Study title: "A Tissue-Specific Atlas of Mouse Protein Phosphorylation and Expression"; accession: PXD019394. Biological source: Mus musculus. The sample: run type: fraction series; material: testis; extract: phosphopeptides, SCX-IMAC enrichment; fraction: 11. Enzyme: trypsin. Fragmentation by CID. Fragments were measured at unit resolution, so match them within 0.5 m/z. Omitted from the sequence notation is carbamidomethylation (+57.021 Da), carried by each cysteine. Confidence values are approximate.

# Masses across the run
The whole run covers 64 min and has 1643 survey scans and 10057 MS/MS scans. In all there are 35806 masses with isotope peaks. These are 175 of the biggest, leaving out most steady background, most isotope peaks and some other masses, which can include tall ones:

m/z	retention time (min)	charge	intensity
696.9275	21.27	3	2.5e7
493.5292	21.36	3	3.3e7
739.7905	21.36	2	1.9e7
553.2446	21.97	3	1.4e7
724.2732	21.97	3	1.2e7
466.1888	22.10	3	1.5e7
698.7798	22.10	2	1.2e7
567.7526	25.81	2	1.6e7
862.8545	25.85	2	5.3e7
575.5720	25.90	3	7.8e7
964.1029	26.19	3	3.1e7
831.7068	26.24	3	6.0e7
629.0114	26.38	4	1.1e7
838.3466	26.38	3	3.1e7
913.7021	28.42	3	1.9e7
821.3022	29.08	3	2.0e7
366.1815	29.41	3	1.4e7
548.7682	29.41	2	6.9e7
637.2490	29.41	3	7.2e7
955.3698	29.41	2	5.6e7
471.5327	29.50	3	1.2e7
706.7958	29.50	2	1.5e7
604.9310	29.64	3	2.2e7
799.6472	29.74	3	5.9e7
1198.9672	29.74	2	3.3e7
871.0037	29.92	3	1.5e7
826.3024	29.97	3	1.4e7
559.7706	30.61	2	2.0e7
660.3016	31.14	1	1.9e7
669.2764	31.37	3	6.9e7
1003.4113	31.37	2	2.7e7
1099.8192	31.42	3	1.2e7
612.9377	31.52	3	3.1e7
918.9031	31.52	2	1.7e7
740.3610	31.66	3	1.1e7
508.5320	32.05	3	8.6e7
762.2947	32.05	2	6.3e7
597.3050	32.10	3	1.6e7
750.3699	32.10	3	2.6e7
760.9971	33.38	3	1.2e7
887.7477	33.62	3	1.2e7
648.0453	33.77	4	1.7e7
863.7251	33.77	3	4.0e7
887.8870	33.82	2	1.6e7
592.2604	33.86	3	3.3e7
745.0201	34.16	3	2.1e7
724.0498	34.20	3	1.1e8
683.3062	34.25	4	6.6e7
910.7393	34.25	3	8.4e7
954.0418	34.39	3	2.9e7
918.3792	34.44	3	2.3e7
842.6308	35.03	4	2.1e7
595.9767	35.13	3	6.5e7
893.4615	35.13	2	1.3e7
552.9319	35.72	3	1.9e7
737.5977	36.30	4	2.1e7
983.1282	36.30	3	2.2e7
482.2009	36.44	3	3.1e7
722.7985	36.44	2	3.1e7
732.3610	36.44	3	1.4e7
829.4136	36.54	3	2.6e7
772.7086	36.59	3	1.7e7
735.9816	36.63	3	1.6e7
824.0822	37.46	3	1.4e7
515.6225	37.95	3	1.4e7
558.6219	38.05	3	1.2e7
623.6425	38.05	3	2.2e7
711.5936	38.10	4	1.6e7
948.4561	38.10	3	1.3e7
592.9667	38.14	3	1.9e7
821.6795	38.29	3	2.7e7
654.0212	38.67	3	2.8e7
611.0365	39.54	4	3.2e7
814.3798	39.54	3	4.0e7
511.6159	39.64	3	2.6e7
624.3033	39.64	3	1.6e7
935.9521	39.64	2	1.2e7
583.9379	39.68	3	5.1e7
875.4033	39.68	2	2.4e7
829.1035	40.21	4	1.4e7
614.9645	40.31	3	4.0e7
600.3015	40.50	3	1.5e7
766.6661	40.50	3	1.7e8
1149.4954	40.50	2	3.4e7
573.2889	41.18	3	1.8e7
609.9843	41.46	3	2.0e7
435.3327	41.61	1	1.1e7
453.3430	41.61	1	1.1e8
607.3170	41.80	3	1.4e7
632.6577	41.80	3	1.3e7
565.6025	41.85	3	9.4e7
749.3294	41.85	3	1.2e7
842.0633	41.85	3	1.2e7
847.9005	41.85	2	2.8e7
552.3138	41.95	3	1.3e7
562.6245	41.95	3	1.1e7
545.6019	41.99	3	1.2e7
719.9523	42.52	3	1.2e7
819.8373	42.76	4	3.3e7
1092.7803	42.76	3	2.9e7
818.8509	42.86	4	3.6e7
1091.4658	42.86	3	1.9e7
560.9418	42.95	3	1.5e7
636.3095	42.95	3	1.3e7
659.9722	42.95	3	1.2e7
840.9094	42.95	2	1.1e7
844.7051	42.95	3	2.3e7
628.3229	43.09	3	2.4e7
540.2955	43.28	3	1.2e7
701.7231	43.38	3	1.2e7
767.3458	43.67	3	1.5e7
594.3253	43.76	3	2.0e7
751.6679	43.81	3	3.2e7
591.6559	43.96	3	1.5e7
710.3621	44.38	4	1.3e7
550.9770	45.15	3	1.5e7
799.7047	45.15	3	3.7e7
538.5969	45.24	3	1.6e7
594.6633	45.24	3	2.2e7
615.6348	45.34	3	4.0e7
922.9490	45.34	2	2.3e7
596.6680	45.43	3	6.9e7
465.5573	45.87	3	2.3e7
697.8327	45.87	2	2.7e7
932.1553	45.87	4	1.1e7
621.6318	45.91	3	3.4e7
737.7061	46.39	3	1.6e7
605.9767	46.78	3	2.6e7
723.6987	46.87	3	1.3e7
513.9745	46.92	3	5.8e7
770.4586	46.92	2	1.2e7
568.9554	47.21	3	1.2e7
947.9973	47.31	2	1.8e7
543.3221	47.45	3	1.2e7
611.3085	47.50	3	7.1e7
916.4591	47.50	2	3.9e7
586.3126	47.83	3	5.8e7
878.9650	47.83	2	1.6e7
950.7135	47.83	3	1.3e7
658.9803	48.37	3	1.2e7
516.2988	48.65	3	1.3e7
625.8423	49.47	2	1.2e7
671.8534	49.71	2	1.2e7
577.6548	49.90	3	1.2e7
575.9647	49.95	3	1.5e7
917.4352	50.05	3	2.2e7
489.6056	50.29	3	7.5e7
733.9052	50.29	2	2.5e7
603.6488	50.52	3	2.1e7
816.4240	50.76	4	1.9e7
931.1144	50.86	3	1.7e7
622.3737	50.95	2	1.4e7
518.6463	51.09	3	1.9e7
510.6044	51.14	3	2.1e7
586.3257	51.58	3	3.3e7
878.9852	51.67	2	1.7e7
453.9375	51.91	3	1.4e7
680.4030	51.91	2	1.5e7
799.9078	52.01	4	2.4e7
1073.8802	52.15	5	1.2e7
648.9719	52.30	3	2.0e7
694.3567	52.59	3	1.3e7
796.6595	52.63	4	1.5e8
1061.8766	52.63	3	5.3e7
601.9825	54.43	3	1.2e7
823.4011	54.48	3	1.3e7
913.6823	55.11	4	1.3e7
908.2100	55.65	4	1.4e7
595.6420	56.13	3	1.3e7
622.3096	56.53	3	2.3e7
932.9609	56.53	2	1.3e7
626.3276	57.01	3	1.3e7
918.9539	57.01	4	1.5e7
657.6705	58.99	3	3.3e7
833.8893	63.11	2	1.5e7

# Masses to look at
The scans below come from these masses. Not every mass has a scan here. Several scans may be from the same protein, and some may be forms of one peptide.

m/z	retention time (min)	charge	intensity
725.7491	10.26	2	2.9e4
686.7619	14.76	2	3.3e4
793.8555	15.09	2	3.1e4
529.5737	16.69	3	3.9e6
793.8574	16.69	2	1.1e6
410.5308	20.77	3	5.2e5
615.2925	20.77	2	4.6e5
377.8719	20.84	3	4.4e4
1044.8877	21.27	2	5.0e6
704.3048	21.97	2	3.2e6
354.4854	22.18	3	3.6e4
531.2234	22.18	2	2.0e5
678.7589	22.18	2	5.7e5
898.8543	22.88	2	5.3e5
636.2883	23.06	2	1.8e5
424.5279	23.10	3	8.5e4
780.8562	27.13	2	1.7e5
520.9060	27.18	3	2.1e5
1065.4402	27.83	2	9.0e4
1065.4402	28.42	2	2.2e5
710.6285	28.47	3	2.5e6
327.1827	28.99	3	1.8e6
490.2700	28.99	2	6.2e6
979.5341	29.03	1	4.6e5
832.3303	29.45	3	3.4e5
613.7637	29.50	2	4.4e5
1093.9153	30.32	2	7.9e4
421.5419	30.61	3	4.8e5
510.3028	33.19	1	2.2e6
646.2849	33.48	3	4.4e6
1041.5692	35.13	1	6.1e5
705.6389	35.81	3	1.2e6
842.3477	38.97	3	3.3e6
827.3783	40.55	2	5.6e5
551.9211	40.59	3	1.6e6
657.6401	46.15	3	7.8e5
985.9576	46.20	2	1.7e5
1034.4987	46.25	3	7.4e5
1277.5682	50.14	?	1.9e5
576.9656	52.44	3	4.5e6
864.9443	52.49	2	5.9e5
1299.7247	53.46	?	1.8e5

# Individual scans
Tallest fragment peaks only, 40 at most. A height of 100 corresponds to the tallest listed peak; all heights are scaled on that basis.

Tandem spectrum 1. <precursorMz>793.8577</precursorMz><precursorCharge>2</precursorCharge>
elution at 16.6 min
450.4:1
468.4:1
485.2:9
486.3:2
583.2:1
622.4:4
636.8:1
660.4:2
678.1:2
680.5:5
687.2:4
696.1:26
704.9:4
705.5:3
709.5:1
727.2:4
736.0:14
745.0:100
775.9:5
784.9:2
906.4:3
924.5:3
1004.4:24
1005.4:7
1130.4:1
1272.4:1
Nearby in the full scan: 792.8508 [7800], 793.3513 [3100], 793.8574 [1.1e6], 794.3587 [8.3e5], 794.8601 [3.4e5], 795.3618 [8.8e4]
Ranking:
#1 VKSST(+79.97)PPRQS(+79.97)PSR	tentative, 50%
#2 VKSS(+79.97)TPPRQS(+79.97)PSR	doubtful, 25%
#3 VKSST(+79.97)PPRQSPS(+79.97)R	doubtful, 5%
These differ only in where the modification sits.
From: Serine/arginine repetitive matrix protein 2 (Srrm2, Q8BTI8), if the peptide is right
Fragment matches (top candidate): y(8) 1004.4; b(5) 583.2; y(8)-H3PO4 906.4; b(5)-H3PO4 485.2; b(10)-H3PO4 1130.4; precursor-H3PO4++ 745.0; b(5)-H3PO4 13C 486.3; y(8) 13C 1005.4

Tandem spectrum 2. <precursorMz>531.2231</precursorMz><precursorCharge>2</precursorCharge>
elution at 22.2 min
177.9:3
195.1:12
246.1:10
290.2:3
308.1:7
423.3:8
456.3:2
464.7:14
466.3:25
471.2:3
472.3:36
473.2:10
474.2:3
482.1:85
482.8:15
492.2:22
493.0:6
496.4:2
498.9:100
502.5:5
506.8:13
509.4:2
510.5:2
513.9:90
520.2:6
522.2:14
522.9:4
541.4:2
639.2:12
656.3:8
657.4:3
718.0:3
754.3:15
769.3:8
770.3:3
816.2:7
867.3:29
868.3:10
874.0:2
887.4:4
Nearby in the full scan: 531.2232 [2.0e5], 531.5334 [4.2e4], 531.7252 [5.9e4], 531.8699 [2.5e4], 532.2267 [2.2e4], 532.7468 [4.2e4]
Ranking:
#1 GHLDS(+79.97)PEAR	confident, 99%
From: RNA-binding protein 42 (Rbm42, Q91V81)
Fragment matches: y(2) 246.1; y(4) 472.3; y(5) 639.2; y(6) 754.3; y(7) 867.3; b(2) 195.1; b(3) 308.1; b(4) 423.3; b(7) 816.2; b(8) 887.4; y(5)-H3PO4 541.4; y(6)-H3PO4 656.3; y(7)-H3PO4 769.3; b(3)-H2O 290.2; b(5)-H3PO4 492.2; precursor-H3PO4++ 482.1; precursor-H2O++ 522.2; y(4) 13C 473.2; b(5)-H3PO4 13C 493.0; y(6)-H3PO4 13C 657.4; y(7)-H3PO4 13C 770.3; y(7) 13C 868.3

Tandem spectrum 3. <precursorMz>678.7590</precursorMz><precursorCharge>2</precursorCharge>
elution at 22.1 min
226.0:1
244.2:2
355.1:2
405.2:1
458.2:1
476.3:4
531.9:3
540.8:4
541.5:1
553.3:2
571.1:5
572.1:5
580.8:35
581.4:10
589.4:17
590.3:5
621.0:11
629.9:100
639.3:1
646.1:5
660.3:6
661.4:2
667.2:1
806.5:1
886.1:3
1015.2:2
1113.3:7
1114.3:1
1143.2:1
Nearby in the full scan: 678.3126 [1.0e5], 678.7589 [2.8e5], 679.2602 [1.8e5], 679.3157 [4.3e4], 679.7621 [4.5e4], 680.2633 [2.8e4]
Ranking:
#1 RGS(+79.97)RS(+79.97)S(+79.97)IEPK	tentative, 40%
From: Serine/arginine repetitive matrix protein 2 (Srrm2, Q8BTI8), if the peptide is right
Fragment matches: y(2) 244.2; b(8) 1113.3; b(7)-H3PO4 886.1; b(8)-H3PO4 1015.2; precursor-H3PO4++ 629.9; b(8) 13C 1114.3

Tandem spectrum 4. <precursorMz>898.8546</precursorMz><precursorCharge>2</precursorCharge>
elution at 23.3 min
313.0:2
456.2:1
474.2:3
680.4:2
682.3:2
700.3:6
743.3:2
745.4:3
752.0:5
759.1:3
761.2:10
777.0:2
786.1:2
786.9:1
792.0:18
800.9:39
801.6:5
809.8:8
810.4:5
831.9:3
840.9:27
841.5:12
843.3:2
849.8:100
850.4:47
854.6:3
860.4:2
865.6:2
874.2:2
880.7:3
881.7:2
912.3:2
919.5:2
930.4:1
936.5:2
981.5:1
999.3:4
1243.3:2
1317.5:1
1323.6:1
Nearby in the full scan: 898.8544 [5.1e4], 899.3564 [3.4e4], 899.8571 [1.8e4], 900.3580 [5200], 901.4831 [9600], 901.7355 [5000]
Ranking:
#1 RRS(+79.97)PS(+79.97)VSS(+79.97)PEPTEK	leaning, 75%
#2 RRS(+79.97)PSVS(+79.97)S(+79.97)PEPTEK	doubtful, 15%
These differ only in where the modification sits.
From: Serine/arginine repetitive matrix protein 2 (Srrm2, Q8BTI8)
Fragment matches (top candidate): y(4) 474.2; y(6) 700.3; b(6) 843.3; b(7) 930.4; b(12)++ 761.2; y(8)-H2O 936.5; b(6)-H3PO4 745.4; b(8)-H3PO4 999.3; b(13)-H3PO4++ 777.0; precursor-H3PO4++ 849.8

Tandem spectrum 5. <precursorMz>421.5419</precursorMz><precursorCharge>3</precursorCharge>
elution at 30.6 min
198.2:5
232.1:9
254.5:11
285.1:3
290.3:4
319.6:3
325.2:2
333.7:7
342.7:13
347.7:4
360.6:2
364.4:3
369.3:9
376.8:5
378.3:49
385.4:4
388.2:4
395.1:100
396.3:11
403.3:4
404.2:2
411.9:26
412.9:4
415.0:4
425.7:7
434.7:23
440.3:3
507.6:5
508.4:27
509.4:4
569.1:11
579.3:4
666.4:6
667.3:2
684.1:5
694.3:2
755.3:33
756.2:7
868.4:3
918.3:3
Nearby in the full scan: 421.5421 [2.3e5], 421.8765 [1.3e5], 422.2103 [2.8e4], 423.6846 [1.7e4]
Ranking:
#1 PRDAEDAIYGR	confident, 99%
From: Serine/arginine-rich splicing factor 9 (Srsf9, Q9D0B0)
Fragment matches: y(2) 232.1; y(3) 395.1; y(3)++ 198.2; y(4) 508.4; y(4)++ 254.5; y(5) 579.3; y(5)++ 290.3; y(6) 694.3; y(6)++ 347.7; y(7)++ 411.9; b(4) 440.3; b(5) 569.1; b(5)++ 285.1; b(6) 684.1; b(6)++ 342.7; b(7) 755.3; b(7)++ 378.3; b(8) 868.4; b(8)++ 434.7; b(3) or b(7)-H2O++ 369.3; y(3) 13C 396.3; y(4) 13C 509.4; b(7) 13C 756.2

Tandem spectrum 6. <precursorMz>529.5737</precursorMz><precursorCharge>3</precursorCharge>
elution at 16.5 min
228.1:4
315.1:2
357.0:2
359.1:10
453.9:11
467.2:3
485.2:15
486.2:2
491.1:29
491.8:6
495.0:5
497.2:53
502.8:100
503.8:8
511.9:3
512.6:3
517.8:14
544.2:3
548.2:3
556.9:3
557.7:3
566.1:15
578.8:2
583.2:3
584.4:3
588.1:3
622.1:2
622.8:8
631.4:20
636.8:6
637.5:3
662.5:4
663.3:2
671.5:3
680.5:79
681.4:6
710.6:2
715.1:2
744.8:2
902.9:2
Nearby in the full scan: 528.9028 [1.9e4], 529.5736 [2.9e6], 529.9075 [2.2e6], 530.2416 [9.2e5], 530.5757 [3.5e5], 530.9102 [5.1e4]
Ranking:
#1 VKSST(+79.97)PPRQS(+79.97)PSR	tentative, 60%
#2 VKSS(+79.97)TPPRQS(+79.97)PSR	doubtful, 35%
These differ only in where the modification sits.
From: Serine/arginine repetitive matrix protein 2 (Srrm2, Q8BTI8)
Fragment matches (top candidate): y(3) 359.1; y(8)++ 502.8; y(10)++ 636.8; y(11)++ 680.5; b(2) 228.1; b(3) 315.1; b(5) 583.2; b(8)++ 467.2; y(9)-H3PO4++ 544.2; y(11)-H3PO4++ 631.4; b(5)-H3PO4 485.2; y(8)-H3PO4++ or y(11)+++ 453.9; b(5)-NH3 or b(10)-H3PO4++ 566.1; precursor-H3PO4+++ 497.2; b(5)-H3PO4 13C 486.2

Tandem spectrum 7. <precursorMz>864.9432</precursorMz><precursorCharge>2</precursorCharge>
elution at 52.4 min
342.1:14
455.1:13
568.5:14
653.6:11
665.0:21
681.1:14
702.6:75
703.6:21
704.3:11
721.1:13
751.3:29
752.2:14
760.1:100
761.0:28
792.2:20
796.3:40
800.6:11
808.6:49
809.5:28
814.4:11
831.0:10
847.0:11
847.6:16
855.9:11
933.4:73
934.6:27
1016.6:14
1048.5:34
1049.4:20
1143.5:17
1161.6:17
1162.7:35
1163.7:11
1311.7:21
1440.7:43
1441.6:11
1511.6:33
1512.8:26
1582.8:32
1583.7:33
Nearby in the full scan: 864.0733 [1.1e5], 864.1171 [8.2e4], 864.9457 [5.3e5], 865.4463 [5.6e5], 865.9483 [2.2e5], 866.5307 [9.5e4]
Ranking:
#1 IPDEIIDMVREEAAK	confident, 99%
From: U6 snRNA-associated Sm-like protein LSm4 (Lsm4, Q9QXA5)
Fragment matches: y(8) 933.4; y(9) 1048.5; y(10) 1161.6; y(12)++ 702.6; y(13)++ 760.1; y(14)++ 808.6; b(4) 455.1; b(5) 568.5; b(6) 681.1; b(7) 796.3; b(11) 1311.7; b(12) 1440.7; b(12)++ 721.1; b(13) 1511.6; b(14) 1582.8; b(14)++ 792.2; y(10)-H2O 1143.5; precursor-H2O++ 855.9; y(8) 13C 934.6; y(9) 13C 1049.4; b(12) 13C 1441.6; b(13) 13C 1512.8; b(14) 13C 1583.7

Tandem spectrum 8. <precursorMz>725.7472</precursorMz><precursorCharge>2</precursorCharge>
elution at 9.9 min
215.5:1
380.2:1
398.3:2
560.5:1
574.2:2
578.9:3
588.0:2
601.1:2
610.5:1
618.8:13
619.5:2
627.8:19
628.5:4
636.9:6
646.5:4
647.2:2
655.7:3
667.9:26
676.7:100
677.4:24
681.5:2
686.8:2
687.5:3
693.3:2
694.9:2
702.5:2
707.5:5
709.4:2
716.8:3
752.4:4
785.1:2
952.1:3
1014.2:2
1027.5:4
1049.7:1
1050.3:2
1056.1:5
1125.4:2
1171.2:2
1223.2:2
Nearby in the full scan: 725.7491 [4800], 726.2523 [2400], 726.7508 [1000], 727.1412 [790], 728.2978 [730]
Ranking:
#1 ARS(+79.97)HS(+79.97)PSS(+79.97)PER	fairly confident, 85%
#2 ARS(+79.97)HS(+79.97)PS(+79.97)SPER	doubtful, 5%
These differ only in where the modification sits.
From: Serine/arginine repetitive matrix protein 2 (Srrm2, Q8BTI8)
Fragment matches (top candidate): y(6) 752.4; b(8) 1050.3; y(9)-H3PO4 1125.4; b(5)-H3PO4 601.1; b(8)-H3PO4 952.1; precursor-H3PO4++ 676.7; precursor-H2O++ 716.8

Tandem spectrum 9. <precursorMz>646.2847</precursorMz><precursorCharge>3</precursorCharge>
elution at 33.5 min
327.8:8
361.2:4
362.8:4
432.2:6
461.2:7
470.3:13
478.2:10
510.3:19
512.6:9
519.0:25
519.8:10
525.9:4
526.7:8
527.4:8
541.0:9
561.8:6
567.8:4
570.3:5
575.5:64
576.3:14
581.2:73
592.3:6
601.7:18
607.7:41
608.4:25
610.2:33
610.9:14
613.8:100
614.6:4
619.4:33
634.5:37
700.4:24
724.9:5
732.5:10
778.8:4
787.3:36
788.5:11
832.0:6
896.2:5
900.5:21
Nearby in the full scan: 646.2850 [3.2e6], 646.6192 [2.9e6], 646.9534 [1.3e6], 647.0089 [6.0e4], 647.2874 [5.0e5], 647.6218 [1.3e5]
Ranking:
#1 S(+79.97)SRRSS(+79.97)SELSPEVVEK	doubtful, 10%
#2 S(+79.97)SRRSSS(+79.97)ELSPEVVEK	doubtful, 10%
#3 S(+79.97)SRRS(+79.97)SSELSPEVVEK	doubtful, 10%
#4 S(+79.97)S(+79.97)RRSSSELSPEVVEK	doubtful, 10%
These differ only in where the modification sits.
From: Serine/arginine repetitive matrix protein 2 (Srrm2, Q8BTI8), if the peptide is right
Fragment matches (top candidate): y(6) 700.4; y(7) 787.3; y(8) 900.5; y(14)+++ 561.8; b(5)++ 327.8; b(8)++ 519.0; b(9)++ 575.5; b(10)++ 619.4; b(12)++ 732.5; b(8)-H3PO4++ 470.3; b(8)-H2O++ 510.3; b(9)-H3PO4++ 526.7; b(10)-H3PO4++ 570.3; b(10)-H2O++ 610.2; precursor-H3PO4+++ 613.8; y(7) 13C 788.5

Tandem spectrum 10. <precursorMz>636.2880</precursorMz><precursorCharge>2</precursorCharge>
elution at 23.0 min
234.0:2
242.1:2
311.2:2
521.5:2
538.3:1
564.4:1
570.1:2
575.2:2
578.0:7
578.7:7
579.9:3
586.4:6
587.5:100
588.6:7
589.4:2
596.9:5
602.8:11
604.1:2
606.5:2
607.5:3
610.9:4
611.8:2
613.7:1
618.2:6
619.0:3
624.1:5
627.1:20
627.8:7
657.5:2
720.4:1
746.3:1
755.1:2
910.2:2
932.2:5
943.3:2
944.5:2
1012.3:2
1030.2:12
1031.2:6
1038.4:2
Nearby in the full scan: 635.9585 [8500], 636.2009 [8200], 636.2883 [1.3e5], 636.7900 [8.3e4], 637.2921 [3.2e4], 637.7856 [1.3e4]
Ranking:
#1 LKSGMS(+79.97)PEQSK	confident, 98%
From: Serine/arginine repetitive matrix protein 2 (Srrm2, Q8BTI8)
Fragment matches: y(2) 234.0; y(6) 755.1; y(9) 1030.2; b(2) 242.1; b(9) 1038.4; y(5)-H2O 570.1; y(9)-H3PO4 932.2; b(6)-H3PO4 586.4; precursor-H3PO4++ 587.5; precursor-H2O++ 627.1; y(9) 13C 1031.2

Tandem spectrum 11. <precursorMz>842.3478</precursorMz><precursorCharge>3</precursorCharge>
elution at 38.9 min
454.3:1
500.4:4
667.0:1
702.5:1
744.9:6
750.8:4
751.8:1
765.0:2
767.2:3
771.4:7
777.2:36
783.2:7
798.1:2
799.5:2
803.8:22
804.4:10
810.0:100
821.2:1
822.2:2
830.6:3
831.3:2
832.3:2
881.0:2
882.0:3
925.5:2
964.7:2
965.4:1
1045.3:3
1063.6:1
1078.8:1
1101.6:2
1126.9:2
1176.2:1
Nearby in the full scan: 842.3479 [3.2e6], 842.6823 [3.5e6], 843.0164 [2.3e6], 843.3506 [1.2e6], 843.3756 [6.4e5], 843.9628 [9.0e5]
Ranking: not identified

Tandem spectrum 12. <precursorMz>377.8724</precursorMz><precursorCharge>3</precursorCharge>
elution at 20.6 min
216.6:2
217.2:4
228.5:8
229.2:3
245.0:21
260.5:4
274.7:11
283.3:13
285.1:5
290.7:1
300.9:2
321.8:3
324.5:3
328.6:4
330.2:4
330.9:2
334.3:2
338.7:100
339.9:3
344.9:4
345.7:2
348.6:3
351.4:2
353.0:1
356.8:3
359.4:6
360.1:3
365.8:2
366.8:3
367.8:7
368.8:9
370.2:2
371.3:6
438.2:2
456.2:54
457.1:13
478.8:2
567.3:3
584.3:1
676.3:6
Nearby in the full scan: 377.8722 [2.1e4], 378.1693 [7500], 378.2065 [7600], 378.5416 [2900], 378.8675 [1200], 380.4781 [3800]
Ranking: unassigned

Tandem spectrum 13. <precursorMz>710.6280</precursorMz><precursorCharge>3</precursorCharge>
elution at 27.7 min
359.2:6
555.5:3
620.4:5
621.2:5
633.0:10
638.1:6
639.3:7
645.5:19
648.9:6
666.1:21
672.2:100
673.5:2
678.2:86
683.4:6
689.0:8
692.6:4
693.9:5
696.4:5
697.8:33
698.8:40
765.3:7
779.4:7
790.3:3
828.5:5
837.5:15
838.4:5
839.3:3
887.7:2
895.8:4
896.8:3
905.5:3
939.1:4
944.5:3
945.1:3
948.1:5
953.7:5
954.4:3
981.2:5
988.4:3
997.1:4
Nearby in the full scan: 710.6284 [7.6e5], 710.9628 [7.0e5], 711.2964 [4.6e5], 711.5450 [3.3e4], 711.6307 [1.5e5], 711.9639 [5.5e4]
Ranking:
#1 HSLS(+79.97)GSSPGMKDTPQT(+79.97)PSR	doubtful, 35%
#2 HSLSGSS(+79.97)PGMKDTPQT(+79.97)PSR	doubtful, 30%
#3 HSLSGS(+79.97)SPGMKDTPQT(+79.97)PSR	doubtful, 20%
#4 HS(+79.97)LSGSSPGMKDTPQT(+79.97)PSR	doubtful, 10%
These differ only in where the modification sits.
From: Serine/arginine repetitive matrix protein 2 (Srrm2, Q8BTI8)
Fragment matches (top candidate): y(3) 359.2; y(6) 765.3; y(8) 981.2; y(12)++ 697.8; b(12)++ 633.0; b(7)-H3PO4 638.1; b(16)-H3PO4++ 837.5; precursor-H3PO4+++ 678.2

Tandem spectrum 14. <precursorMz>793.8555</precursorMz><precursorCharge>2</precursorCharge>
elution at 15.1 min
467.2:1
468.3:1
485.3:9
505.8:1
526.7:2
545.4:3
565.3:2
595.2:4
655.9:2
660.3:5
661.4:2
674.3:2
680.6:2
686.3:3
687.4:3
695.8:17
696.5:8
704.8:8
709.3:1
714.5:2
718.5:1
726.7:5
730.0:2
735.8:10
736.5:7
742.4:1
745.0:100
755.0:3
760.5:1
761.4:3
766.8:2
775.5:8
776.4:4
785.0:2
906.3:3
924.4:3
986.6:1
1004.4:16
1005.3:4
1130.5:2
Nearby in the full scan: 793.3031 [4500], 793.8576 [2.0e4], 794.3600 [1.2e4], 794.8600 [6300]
Ranking:
#1 VKS(+79.97)STPPRQS(+79.97)PSR	tentative, 40%
#2 VKSST(+79.97)PPRQS(+79.97)PSR	doubtful, 25%
#3 VKSS(+79.97)TPPRQS(+79.97)PSR	doubtful, 15%
These differ only in where the modification sits.
From: Serine/arginine repetitive matrix protein 2 (Srrm2, Q8BTI8), if the peptide is right
Fragment matches (top candidate): y(4) 526.7; y(8) 1004.4; y(12)-H3PO4++ 695.8; y(12)-H2O++ 735.8; b(5)-H3PO4 485.3; precursor-H3PO4++ 745.0; y(8) 13C 1005.3

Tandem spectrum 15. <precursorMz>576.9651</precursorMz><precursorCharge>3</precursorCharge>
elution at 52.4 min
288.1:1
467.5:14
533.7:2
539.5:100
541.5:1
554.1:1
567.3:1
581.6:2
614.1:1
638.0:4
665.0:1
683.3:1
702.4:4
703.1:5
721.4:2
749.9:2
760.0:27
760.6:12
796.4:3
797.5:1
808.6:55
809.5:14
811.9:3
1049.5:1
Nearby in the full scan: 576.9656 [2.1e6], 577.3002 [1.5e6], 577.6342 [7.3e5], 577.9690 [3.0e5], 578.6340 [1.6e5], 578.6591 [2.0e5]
Same neutral mass as scan 7, in a different charge state and at about the same time. Recurring here: scan 7's b(7), y(12)++, y(13)++ and y(14)++.
Ranking:
#1 IPDEIIDMVREEAAK	confident, 99%
From: U6 snRNA-associated Sm-like protein LSm4 (Lsm4, Q9QXA5)
Fragment matches: y(8)++ 467.5; y(11)++ 638.0; y(12)++ 702.4; y(13)++ 760.0; y(14)++ 808.6; y(14)+++ 539.5; b(7) 796.4; b(7) 13C 797.5

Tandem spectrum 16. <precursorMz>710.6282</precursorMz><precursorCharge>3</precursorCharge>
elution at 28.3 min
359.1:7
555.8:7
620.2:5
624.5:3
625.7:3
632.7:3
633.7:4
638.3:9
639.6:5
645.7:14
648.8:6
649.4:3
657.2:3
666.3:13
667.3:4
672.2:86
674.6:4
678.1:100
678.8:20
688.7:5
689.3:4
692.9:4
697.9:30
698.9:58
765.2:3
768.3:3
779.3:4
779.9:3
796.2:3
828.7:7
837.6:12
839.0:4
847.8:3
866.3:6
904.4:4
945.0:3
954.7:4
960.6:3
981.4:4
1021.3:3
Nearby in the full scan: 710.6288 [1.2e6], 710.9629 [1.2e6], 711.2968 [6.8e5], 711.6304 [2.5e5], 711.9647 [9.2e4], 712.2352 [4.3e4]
Ranking:
#1 HSLSGSS(+79.97)PGMKDTPQT(+79.97)PSR	tentative, 40%
#2 HSLS(+79.97)GSSPGMKDTPQT(+79.97)PSR	doubtful, 25%
#3 HSLSGS(+79.97)SPGMKDTPQT(+79.97)PSR	doubtful, 15%
These differ only in where the modification sits.
From: Serine/arginine repetitive matrix protein 2 (Srrm2, Q8BTI8), if the peptide is right
Fragment matches (top candidate): y(3) 359.1; y(6) 765.2; y(7) 866.3; y(8) 981.4; y(12)++ 697.9; b(10) 1021.3; b(12)++ 632.7; y(7)-H3PO4 768.3; y(12)-H3PO4++ 648.8; y(16)-H3PO4++ 847.8; y(17)-H3PO4++ 904.4; b(7)-H3PO4 638.3; b(16)-H3PO4++ 837.6; precursor-H3PO4+++ 678.1

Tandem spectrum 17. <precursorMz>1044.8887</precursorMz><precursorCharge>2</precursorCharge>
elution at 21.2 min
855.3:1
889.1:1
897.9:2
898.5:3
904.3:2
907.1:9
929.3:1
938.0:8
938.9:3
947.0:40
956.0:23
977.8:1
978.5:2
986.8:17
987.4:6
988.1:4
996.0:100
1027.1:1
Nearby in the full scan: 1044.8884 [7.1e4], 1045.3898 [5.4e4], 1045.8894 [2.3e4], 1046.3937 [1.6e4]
Ranking:
#1 GGS(+79.97)GYHSRS(+79.97)PTRQES(+79.97)SR	doubtful, 10%
#2 GGS(+79.97)GYHSRS(+79.97)PTRQESS(+79.97)R	doubtful, 10%
#3 GGS(+79.97)GYHS(+79.97)RS(+79.97)PTRQESSR	doubtful, 10%
These differ only in where the modification sits.
From: Serine/arginine repetitive matrix protein 2 (Srrm2, Q8BTI8), if the peptide is right
Fragment matches (top candidate): y(14)++ 904.3; y(15)++ 988.1; precursor-H3PO4++ 996.0

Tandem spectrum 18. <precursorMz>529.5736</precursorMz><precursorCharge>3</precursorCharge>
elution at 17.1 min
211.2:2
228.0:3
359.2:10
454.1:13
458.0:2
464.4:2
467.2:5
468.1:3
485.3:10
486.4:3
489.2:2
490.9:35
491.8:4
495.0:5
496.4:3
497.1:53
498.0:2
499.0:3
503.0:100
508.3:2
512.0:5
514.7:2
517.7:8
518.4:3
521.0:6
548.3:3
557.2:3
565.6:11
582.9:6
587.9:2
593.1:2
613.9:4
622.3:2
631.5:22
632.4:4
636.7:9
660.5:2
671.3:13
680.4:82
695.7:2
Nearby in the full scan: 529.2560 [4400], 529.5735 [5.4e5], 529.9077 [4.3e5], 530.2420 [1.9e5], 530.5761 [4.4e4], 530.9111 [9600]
Ranking:
#1 VKSST(+79.97)PPRQS(+79.97)PSR	leaning, 65%
#2 VKSS(+79.97)TPPRQS(+79.97)PSR	doubtful, 25%
These differ only in where the modification sits.
From: Serine/arginine repetitive matrix protein 2 (Srrm2, Q8BTI8)
Fragment matches (top candidate): y(3) 359.2; y(8)++ 503.0; y(10)++ 636.7; b(2) 228.0; b(8)++ 467.2; y(11)-H3PO4++ 631.5; y(11)-H2O++ 671.3; b(5)-H3PO4 485.3; b(10)-H3PO4++ 565.6; y(11)++ or b(6) 680.4; precursor-H3PO4+++ 497.1; b(5)-H3PO4 13C 486.4

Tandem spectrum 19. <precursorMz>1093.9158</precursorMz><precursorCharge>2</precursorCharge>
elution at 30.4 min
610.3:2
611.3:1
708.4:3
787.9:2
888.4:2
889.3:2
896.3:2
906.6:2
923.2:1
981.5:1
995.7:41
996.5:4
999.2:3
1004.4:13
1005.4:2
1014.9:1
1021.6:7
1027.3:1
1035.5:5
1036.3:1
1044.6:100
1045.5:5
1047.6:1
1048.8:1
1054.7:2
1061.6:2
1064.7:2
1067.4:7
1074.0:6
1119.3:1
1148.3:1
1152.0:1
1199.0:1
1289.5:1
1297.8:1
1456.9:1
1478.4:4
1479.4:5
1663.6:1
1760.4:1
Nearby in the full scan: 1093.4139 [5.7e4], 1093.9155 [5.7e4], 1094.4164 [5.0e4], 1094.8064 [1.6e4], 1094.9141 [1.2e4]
Ranking:
#1 AKILS(+79.97)DS(+79.97)EDCEEKCGER selected as M+1	leaning, 75%
From: Bromodomain and WD repeat-containing protein 1 (Brwd1, Q921C3), if the peptide is right
Fragment matches: y(8) 1067.4; y(11) 1478.4; b(6) 708.4; b(8) 1004.4; y(7)-H2O 889.3; y(14)-H3PO4++ 888.4; b(6)-H3PO4 610.3; b(8)-H3PO4 906.6; b(9)-H3PO4 1021.6; precursor-H3PO4++ 1044.6; b(8) 13C 1005.4

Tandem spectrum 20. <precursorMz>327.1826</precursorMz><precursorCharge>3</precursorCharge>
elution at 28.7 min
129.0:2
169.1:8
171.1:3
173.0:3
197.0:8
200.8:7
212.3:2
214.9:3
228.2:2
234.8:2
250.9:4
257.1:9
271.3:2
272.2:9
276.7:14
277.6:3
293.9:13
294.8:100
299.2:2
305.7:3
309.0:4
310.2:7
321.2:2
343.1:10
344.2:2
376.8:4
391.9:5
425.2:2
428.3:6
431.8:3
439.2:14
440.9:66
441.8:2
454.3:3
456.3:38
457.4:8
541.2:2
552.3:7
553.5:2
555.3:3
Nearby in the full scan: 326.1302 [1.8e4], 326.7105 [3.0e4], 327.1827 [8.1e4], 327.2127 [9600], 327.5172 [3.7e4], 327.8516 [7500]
Ranking:
#1 VKTVIS(+79.97)PR	confident, 99%
From: Serine/arginine repetitive matrix protein 2 (Srrm2, Q8BTI8)
Fragment matches: y(2) 272.2; y(3) 439.2; y(4) 552.3; y(4)++ 276.7; y(6)++ 376.8; y(7)++ 440.9; b(4) 428.3; b(4)++ 214.9; b(5)++ 271.3; y(3)-H3PO4++ 171.1; y(4)-H3PO4 454.3; y(7)-H3PO4++ 391.9; b(6)-H3PO4++ 305.7; precursor-H3PO4+++ 294.8

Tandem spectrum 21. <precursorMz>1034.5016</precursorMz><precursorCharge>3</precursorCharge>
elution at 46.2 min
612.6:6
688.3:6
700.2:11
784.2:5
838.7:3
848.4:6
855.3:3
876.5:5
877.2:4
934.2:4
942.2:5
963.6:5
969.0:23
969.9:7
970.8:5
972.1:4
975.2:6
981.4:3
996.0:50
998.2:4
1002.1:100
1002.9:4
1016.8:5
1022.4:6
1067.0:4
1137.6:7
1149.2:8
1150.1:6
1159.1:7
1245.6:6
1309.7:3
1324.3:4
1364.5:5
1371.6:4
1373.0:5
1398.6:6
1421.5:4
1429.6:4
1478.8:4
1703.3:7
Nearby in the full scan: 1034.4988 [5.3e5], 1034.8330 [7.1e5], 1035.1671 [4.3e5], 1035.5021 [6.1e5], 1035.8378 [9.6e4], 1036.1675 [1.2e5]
Ranking:
#1 LKLTRPESLVTCPAQGSLQS(+79.97)S(+79.97)PAMEIK	tentative, 55%
#2 LKLTRPESLVTCPAQGS(+79.97)LQSS(+79.97)PAMEIK	tentative, 40%
These differ only in where the modification sits.
From: Tcfl5 protein (Tcfl5, Q32NY8)
Fragment matches (top candidate): y(6) 688.3; y(7) 855.3; y(8) 1022.4; y(22)++ 1245.6; b(10) 1137.6; b(12) 1398.6; b(12)++ 700.2; b(16)++ 876.5; y(12)-H3PO4 1309.7; y(17)-H3PO4++ 934.2; b(25)-H3PO4++ 1373.0; b(26)-H3PO4++ 1429.6; precursor-H3PO4+++ 1002.1

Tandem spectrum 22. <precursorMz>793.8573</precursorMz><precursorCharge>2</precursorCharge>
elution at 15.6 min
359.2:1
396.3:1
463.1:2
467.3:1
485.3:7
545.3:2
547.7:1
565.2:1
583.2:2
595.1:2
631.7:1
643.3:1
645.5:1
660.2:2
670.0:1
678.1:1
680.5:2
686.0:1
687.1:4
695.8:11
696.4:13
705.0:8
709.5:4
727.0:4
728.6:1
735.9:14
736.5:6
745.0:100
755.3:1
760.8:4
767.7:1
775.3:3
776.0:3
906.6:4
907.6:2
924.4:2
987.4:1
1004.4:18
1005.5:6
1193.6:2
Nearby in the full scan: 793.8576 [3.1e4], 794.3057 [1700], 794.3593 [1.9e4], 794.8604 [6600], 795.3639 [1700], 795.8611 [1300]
Ranking:
#1 VKS(+79.97)STPPRQS(+79.97)PSR	leaning, 70%
#2 VKS(+79.97)ST(+79.97)PPRQSPSR	doubtful, 10%
#3 VKSST(+79.97)PPRQS(+79.97)PSR	doubtful, 5%
These differ only in where the modification sits.
From: Serine/arginine repetitive matrix protein 2 (Srrm2, Q8BTI8)
Fragment matches (top candidate): y(8) 1004.4; y(8)-H3PO4 906.6; y(12)-H3PO4++ 695.8; b(5)-H3PO4 485.3; precursor-H3PO4++ 745.0; y(8)-H3PO4 13C 907.6; y(8) 13C 1005.5

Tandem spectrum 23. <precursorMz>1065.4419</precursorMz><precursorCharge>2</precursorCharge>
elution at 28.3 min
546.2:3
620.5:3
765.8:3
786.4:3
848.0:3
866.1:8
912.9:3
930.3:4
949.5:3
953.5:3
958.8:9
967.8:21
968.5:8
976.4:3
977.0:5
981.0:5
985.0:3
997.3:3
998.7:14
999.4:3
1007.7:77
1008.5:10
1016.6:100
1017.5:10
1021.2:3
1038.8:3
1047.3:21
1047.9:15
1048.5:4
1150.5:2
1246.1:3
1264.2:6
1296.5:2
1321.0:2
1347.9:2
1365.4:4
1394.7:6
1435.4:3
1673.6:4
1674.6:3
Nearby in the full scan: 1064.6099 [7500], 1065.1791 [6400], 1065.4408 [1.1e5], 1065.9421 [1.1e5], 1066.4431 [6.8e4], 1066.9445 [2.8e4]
Ranking:
#1 HSLSGSS(+79.97)PGMKDTPQT(+79.97)PSR	doubtful, 35%
#2 HSLS(+79.97)GSSPGMKDTPQT(+79.97)PSR	doubtful, 20%
#3 HSLSGSS(+79.97)PGMKDTPQTPS(+79.97)R	doubtful, 10%
#4 HSLSGS(+79.97)SPGMKDTPQT(+79.97)PSR	doubtful, 10%
These differ only in where the modification sits.
From: Serine/arginine repetitive matrix protein 2 (Srrm2, Q8BTI8), if the peptide is right
Fragment matches (top candidate): y(7) 866.1; y(10)++ 620.5; y(17)++ 953.5; b(10) 1021.2; b(12) 1264.2; b(13) 1365.4; y(12)-H3PO4 1296.5; b(16)-H3PO4 1673.6; precursor-H3PO4++ 1016.6; b(16)-H3PO4 13C 1674.6

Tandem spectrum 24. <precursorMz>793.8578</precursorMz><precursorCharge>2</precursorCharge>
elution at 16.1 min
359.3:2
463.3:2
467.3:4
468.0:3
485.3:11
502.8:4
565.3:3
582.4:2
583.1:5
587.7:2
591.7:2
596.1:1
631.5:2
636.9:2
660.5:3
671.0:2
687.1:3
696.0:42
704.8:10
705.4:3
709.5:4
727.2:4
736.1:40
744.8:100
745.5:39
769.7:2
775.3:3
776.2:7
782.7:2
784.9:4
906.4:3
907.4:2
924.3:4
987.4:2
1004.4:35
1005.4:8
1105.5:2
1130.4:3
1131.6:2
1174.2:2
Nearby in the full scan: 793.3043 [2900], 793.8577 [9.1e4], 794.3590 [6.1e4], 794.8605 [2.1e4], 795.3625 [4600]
Ranking:
#1 VKSS(+79.97)TPPRQS(+79.97)PSR	tentative, 55%
#2 VKSST(+79.97)PPRQS(+79.97)PSR	doubtful, 35%
#3 VKS(+79.97)STPPRQS(+79.97)PSR	doubtful, 5%
These differ only in where the modification sits.
From: Serine/arginine repetitive matrix protein 2 (Srrm2, Q8BTI8)
Fragment matches (top candidate): y(3) 359.3; y(8) 1004.4; y(8)++ 502.8; y(10)++ 636.9; b(5) 583.1; y(8)-H3PO4 906.4; b(5)-H3PO4 485.3; b(5)-H2O 565.3; b(6)-H3PO4 582.4; b(10)-H3PO4 1130.4; precursor-H3PO4++ 744.8; precursor-H2O++ 784.9; y(8) 13C 1005.4; b(10)-H3PO4 13C 1131.6

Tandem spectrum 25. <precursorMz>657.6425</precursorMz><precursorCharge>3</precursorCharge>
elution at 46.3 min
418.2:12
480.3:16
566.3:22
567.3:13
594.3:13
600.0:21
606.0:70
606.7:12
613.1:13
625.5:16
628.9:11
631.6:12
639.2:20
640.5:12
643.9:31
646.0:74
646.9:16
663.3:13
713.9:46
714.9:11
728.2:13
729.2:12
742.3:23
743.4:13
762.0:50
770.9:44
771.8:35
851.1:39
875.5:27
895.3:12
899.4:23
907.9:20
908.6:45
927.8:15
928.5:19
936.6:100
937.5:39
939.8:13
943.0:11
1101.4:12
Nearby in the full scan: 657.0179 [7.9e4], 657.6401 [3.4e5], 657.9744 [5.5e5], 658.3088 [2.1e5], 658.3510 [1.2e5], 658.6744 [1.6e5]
Ranking:
#1 VGNCNTPKPNFFDFEGK	confident, 99%
From: Acyl-CoA-binding domain-containing protein 6 (Acbd6, Q9D061)
Fragment matches: y(4) 480.3; y(6) 742.3; y(11)++ 663.3; y(12)++ 713.9; y(13)++ 770.9; y(14)++ 851.1; y(15)++ 907.9; y(16)++ 936.6; b(6) 646.0; b(15)-H2O++ 875.5; y(15)+++ or y(10)-H2O++ 606.0; b(6) 13C 646.9

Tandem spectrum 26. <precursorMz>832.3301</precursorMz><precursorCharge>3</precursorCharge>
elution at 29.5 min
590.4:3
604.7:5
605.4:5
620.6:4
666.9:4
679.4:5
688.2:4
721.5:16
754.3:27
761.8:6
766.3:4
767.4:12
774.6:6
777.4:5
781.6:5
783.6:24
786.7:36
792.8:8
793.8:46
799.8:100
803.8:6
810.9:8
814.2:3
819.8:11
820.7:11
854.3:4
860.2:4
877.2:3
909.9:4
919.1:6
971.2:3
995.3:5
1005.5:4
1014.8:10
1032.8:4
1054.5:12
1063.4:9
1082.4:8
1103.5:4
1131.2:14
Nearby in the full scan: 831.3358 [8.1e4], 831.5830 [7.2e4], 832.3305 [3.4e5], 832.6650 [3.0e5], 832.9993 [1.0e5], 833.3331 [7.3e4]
Ranking:
#1 HPPDDDLSQDS(+79.97)PEQEASKS(+79.97)PR	leaning, 80%
#2 HPPDDDLSQDS(+79.97)PEQEAS(+79.97)KSPR	doubtful, 15%
These differ only in where the modification sits.
From: Forkhead box protein J2 (Foxj2, Q9ES18)
Fragment matches (top candidate): y(7) 854.3; y(10)++ 604.7; y(15)++ 909.9; y(18)++ 1082.4; y(19)++ 1131.2; y(20)+++ 786.7; b(9) 1005.5; b(19)-H3PO4++ 1063.4; y(20)-H3PO4+++ or y(19)+++ 754.3; precursor-H3PO4+++ 799.8

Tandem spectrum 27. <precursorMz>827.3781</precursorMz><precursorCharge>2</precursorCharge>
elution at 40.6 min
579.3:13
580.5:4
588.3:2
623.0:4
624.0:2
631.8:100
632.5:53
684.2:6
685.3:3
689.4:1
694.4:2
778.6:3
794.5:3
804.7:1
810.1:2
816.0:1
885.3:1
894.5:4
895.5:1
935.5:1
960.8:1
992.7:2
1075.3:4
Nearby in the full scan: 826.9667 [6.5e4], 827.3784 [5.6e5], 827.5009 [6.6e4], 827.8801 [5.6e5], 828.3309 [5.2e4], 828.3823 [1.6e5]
Against scan 5, this peptide measures about 391.14 Da heavier. Shared peaks include that scan's y(5) and y(6). Moved by the same mass: that scan's b(6) to 1075.3 (b(9) here).
Ranking:
#1 FEDPRDAEDAIYGR	fairly confident, 90%
From: Serine/arginine-rich splicing factor 9 (Srsf9, Q9D0B0)
Fragment matches: y(5) 579.3; y(6) 694.4; y(8) 894.5; y(11)++ 631.8; b(9) 1075.3; y(11)-H2O++ 623.0; y(5) 13C 580.5; y(8) 13C 895.5

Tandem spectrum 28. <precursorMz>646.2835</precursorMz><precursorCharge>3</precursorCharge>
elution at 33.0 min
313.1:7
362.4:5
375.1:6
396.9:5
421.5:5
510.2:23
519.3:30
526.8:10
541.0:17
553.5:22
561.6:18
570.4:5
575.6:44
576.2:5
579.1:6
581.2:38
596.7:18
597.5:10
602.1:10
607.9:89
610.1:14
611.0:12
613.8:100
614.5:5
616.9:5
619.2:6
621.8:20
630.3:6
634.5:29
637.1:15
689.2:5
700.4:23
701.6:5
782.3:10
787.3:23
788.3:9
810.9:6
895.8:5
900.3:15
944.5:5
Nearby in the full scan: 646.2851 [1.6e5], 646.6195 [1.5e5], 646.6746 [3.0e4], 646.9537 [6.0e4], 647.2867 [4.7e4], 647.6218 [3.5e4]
Ranking:
#1 S(+79.97)SRRSS(+79.97)SELSPEVVEK	doubtful, 10%
#2 S(+79.97)SRRS(+79.97)SSELSPEVVEK	doubtful, 10%
#3 SS(+79.97)RRSS(+79.97)SELSPEVVEK	doubtful, 10%
#4 S(+79.97)SRRSSS(+79.97)ELSPEVVEK	doubtful, 10%
These differ only in where the modification sits.
From: Serine/arginine repetitive matrix protein 2 (Srrm2, Q8BTI8), if the peptide is right
Fragment matches (top candidate): y(3) 375.1; y(6) 700.4; y(7) 787.3; y(8) 900.3; y(14)+++ 561.6; b(8)++ 519.3; b(9)++ 575.6; b(15)++ 895.8; b(3)-H3PO4 313.1; b(6)-H3PO4++ 362.4; b(9)-H3PO4++ 526.8; b(10)-H3PO4++ 570.4; b(10)-H2O++ 610.1; b(5)-NH3 or y(12)-H3PO4++ 637.1; b(14)-H3PO4++ or b(13)++ 782.3; precursor-H3PO4+++ 613.8; y(7) 13C 788.3

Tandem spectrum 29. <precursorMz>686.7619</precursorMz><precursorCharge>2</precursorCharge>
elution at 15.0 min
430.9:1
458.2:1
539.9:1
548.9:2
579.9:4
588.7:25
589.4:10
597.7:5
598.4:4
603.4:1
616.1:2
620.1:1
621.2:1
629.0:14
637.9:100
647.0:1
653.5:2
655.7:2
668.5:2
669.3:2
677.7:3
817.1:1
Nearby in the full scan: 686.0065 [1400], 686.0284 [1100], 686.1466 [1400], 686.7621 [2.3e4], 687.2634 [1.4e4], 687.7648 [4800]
Ranking:
#1 S(+79.97)RS(+79.97)RTS(+79.97)PVSR	doubtful, 25%
#2 S(+79.97)RSRT(+79.97)S(+79.97)PVSR	doubtful, 5%
These differ only in where the modification sits.
From: Serine/arginine repetitive matrix protein 2 (Srrm2, Q8BTI8), if the peptide is right
Fragment matches (top candidate): b(4)-H2O 629.0; precursor-H3PO4++ 637.9; precursor-H2O++ 677.7

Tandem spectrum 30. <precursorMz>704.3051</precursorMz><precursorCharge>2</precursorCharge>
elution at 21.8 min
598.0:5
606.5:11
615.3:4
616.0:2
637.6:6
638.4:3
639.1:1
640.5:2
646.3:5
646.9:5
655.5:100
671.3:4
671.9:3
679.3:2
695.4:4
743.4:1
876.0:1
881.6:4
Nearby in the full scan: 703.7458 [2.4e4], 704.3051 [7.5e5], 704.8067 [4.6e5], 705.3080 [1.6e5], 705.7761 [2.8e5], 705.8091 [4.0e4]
Ranking: no peptide assigned

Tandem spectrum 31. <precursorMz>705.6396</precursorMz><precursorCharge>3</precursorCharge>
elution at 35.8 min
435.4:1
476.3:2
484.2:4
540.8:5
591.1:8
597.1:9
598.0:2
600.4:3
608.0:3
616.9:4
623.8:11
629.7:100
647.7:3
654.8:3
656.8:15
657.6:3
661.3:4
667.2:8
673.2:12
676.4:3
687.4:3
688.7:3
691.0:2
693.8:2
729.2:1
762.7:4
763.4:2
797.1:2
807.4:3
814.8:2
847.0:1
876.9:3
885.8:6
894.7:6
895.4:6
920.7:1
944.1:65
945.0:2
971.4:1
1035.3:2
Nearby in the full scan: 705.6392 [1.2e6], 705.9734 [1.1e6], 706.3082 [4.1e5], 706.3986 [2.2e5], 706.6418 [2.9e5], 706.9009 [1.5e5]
Ranking:
#1 VEPPHSS(+79.97)HEDLTDDLSTR	tentative, 55%
#2 VEPPHS(+79.97)SHEDLTDDLSTR	tentative, 45%
These differ only in where the modification sits.
From: Transmembrane protein 94 (Tmem94, Q7TSH8)
Fragment matches (top candidate): y(5) 591.1; y(7) 807.4; y(16)++ 944.1; y(16)+++ 629.7; b(9)++ 540.8; b(11)++ 654.8; b(13)++ 762.7; b(15)++ 876.9; y(16)-H2O+++ 623.8; precursor-H3PO4+++ 673.2

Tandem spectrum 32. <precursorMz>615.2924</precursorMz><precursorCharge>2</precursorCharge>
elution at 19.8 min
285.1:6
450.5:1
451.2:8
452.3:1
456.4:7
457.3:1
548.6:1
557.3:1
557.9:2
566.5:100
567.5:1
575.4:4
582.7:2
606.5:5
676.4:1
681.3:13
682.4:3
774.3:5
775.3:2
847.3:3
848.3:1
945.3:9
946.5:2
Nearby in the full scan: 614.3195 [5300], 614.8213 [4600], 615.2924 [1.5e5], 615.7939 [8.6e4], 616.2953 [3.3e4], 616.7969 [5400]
Ranking:
#1 RQPS(+79.97)PQPSPR	confident, 98%
From: Serine/arginine repetitive matrix protein 2 (Srrm2, Q8BTI8)
Fragment matches: y(4) 456.4; y(6) 681.3; y(8) 945.3; b(2) 285.1; b(6) 774.3; y(8)-H3PO4 847.3; b(4)-H3PO4 451.2; b(6)-H3PO4 676.4; precursor-H3PO4++ 566.5; b(4)-H3PO4 13C 452.3; y(4) 13C 457.3; y(6) 13C 682.4; b(6) 13C 775.3; y(8) 13C 946.5

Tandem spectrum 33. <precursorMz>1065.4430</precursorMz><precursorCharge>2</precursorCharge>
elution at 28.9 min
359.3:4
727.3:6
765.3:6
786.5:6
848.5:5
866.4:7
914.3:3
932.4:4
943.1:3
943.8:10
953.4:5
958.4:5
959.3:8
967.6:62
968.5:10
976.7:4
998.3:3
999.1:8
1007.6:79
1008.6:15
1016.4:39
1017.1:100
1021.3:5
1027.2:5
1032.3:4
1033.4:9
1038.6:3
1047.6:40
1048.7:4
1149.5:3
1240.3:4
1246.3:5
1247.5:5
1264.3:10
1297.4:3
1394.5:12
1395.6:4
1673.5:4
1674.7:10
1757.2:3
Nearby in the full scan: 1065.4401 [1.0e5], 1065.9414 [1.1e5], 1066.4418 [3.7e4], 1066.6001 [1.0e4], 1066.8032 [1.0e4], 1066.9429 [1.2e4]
Ranking:
#1 HSLSGSS(+79.97)PGMKDTPQT(+79.97)PSR	tentative, 45%
#2 HSLS(+79.97)GSSPGMKDTPQT(+79.97)PSR	doubtful, 20%
#3 HSLSGS(+79.97)SPGMKDTPQT(+79.97)PSR	doubtful, 15%
#4 HS(+79.97)LSGSSPGMKDTPQT(+79.97)PSR	doubtful, 5%
These differ only in where the modification sits.
From: Serine/arginine repetitive matrix protein 2 (Srrm2, Q8BTI8)
Fragment matches (top candidate): y(3) 359.3; y(6) 765.3; y(7) 866.4; y(11) 1297.4; y(12) 1394.5; y(17)++ 953.4; b(10) 1021.3; b(11) 1149.5; b(12) 1264.3; b(12)-H2O 1246.3; b(16)-H3PO4 1673.5; precursor-H3PO4++ 1016.4; y(12) 13C 1395.6

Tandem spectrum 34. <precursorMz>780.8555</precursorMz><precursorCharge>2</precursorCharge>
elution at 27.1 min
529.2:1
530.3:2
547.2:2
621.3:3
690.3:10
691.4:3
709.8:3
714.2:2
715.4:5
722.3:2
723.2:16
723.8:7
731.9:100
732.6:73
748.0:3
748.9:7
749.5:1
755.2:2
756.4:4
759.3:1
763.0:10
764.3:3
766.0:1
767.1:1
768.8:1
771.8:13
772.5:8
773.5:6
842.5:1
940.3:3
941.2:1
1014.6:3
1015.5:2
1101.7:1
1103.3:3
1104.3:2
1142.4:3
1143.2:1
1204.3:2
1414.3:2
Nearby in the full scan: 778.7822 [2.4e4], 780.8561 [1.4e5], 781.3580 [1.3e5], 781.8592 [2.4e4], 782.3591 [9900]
Ranking:
#1 RSITYS(+79.97)PEQGSQK	confident, 99%
From: Testis expressed gene 16 (Tex16, F6Z198)
Fragment matches: y(5) 547.2; y(8) 940.3; y(9) 1103.3; b(5) 621.3; b(8) 1014.6; b(9) 1142.4; y(7)-H2O 755.2; y(7)-NH3 756.4; b(6)-H3PO4 690.3; precursor-H3PO4++ 731.9; precursor-H2O++ 771.8; b(6)-H3PO4 13C 691.4; y(8) 13C 941.2; b(8) 13C 1015.5; b(9) 13C 1143.2

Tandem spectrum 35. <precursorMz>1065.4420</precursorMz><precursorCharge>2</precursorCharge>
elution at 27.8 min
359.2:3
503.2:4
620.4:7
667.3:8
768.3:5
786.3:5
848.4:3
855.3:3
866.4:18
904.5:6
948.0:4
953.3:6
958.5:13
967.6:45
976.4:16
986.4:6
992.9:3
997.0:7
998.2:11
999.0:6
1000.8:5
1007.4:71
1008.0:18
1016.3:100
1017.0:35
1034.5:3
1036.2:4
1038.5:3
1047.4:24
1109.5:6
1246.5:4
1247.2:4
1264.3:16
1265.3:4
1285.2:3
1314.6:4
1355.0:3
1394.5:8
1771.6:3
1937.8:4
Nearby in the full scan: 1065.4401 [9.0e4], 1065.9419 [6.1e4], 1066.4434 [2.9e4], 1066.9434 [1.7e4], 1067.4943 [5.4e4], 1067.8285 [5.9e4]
Ranking:
#1 HSLSGSS(+79.97)PGMKDTPQT(+79.97)PSR	tentative, 45%
#2 HSLS(+79.97)GSSPGMKDTPQT(+79.97)PSR	doubtful, 15%
#3 HSLSGS(+79.97)SPGMKDTPQT(+79.97)PSR	doubtful, 10%
#4 HSLSGSS(+79.97)PGMKDT(+79.97)PQTPSR	doubtful, 10%
These differ only in where the modification sits.
From: Serine/arginine repetitive matrix protein 2 (Srrm2, Q8BTI8), if the peptide is right
Fragment matches (top candidate): y(3) 359.2; y(7) 866.4; y(9) 1109.5; y(12) 1394.5; y(17)++ 953.3; y(18)++ 997.0; b(12) 1264.3; b(16) 1771.6; y(6)-H3PO4 667.3; y(7)-H3PO4 768.3; y(7)-H2O 848.4; y(17)-H3PO4++ 904.5; y(18)-H3PO4++ 948.0; b(12)-H2O 1246.5; b(18)-H2O 1937.8; precursor-H3PO4++ 1016.3; b(12) 13C 1265.3

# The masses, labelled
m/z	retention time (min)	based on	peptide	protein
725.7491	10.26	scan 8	ARS(+79.97)HS(+79.97)PSS(+79.97)PER (site uncertain)	Srrm2
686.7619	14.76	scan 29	S(+79.97)RS(+79.97)RTS(+79.97)PVSR (only a guess)	Srrm2, if the peptide is right
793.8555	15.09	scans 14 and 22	VKS(+79.97)STPPRQS(+79.97)PSR (site uncertain)	Srrm2
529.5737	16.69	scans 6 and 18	VKSST(+79.97)PPRQS(+79.97)PSR (site uncertain)	Srrm2
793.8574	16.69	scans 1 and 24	VKSS(+79.97)TPPRQS(+79.97)PSR (site uncertain)	Srrm2
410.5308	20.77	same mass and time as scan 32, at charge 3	RQPS(+79.97)PQPSPR	Srrm2
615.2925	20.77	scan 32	RQPS(+79.97)PQPSPR	Srrm2
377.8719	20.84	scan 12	no label	-
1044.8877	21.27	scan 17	GGS(+79.97)GYHSRS(+79.97)PTRQES(+79.97)SR (only a guess)	Srrm2, if the peptide is right
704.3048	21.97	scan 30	no label	-
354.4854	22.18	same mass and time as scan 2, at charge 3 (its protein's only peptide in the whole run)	GHLDS(+79.97)PEAR	Rbm42 (rests on one peptide)
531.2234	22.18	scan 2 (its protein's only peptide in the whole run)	GHLDS(+79.97)PEAR	Rbm42 (rests on one peptide)
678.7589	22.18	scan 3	RGS(+79.97)RS(+79.97)S(+79.97)IEPK (only a guess)	Srrm2, if the peptide is right
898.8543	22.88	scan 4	RRS(+79.97)PS(+79.97)VSS(+79.97)PEPTEK (site uncertain)	Srrm2
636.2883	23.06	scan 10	LKSGMS(+79.97)PEQSK	Srrm2
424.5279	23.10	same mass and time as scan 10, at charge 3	LKSGMS(+79.97)PEQSK	Srrm2
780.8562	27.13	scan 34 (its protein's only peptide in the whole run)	RSITYS(+79.97)PEQGSQK	Tex16 (rests on one peptide)
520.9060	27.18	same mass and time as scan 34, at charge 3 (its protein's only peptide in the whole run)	RSITYS(+79.97)PEQGSQK	Tex16 (rests on one peptide)
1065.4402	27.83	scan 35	HSLSGSS(+79.97)PGMKDTPQT(+79.97)PSR (only a guess)	Srrm2, if the peptide is right
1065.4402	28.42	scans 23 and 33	HSLSGSS(+79.97)PGMKDTPQT(+79.97)PSR (site uncertain)	Srrm2
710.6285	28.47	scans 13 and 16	HSLSGSS(+79.97)PGMKDTPQT(+79.97)PSR (only a guess)	Srrm2, if the peptide is right
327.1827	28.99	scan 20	VKTVIS(+79.97)PR	Srrm2
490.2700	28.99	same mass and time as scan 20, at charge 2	VKTVIS(+79.97)PR	Srrm2
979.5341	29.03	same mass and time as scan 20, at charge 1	VKTVIS(+79.97)PR	Srrm2
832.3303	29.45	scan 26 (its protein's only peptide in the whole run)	HPPDDDLSQDS(+79.97)PEQEASKS(+79.97)PR (site uncertain)	Foxj2 (rests on one peptide)
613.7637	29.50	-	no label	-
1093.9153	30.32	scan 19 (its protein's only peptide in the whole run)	AKILS(+79.97)DS(+79.97)EDCEEKCGER selected as M+1 (uncertain)	Brwd1, if the peptide is right (rests on one peptide)
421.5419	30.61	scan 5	PRDAEDAIYGR	Srsf9
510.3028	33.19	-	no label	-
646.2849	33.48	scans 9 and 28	S(+79.97)SRRSS(+79.97)SELSPEVVEK (only a guess)	Srrm2, if the peptide is right
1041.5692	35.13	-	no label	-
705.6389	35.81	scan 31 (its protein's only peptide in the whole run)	VEPPHSS(+79.97)HEDLTDDLSTR (site uncertain)	Tmem94 (rests on one peptide)
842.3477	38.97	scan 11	no label	-
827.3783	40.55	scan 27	FEDPRDAEDAIYGR	Srsf9
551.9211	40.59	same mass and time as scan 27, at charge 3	FEDPRDAEDAIYGR	Srsf9
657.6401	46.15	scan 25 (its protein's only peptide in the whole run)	VGNCNTPKPNFFDFEGK	Acbd6 (rests on one peptide)
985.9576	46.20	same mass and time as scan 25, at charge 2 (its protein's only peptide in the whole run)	VGNCNTPKPNFFDFEGK	Acbd6 (rests on one peptide)
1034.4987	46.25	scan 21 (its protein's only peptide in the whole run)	LKLTRPESLVTCPAQGSLQS(+79.97)S(+79.97)PAMEIK (site uncertain)	Tcfl5 (rests on one peptide)
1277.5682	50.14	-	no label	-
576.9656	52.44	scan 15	IPDEIIDMVREEAAK	Lsm4
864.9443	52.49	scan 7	IPDEIIDMVREEAAK	Lsm4
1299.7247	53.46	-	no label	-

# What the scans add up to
- Scans 4, 6, 8, 10, 13, 18, 20, 22, 24, 32 and 33: 7 peptides of Serine/arginine repetitive matrix protein 2 (Srrm2, Q8BTI8). These scans cover residues 873-885, 893-900, 1092-1102, 1413-1431, 1451-1461, 1681-1694 and 2653-2662 of its 2703 residues. Scans 1, 3, 9, 14, 16, 17, 23, 28, 29 and 35 may belong here too.
- Scans 5 and 27: 2 peptides of Serine/arginine-rich splicing factor 9 (Srsf9, Q9D0B0). These scans cover residues 60-73 of its 222 residues.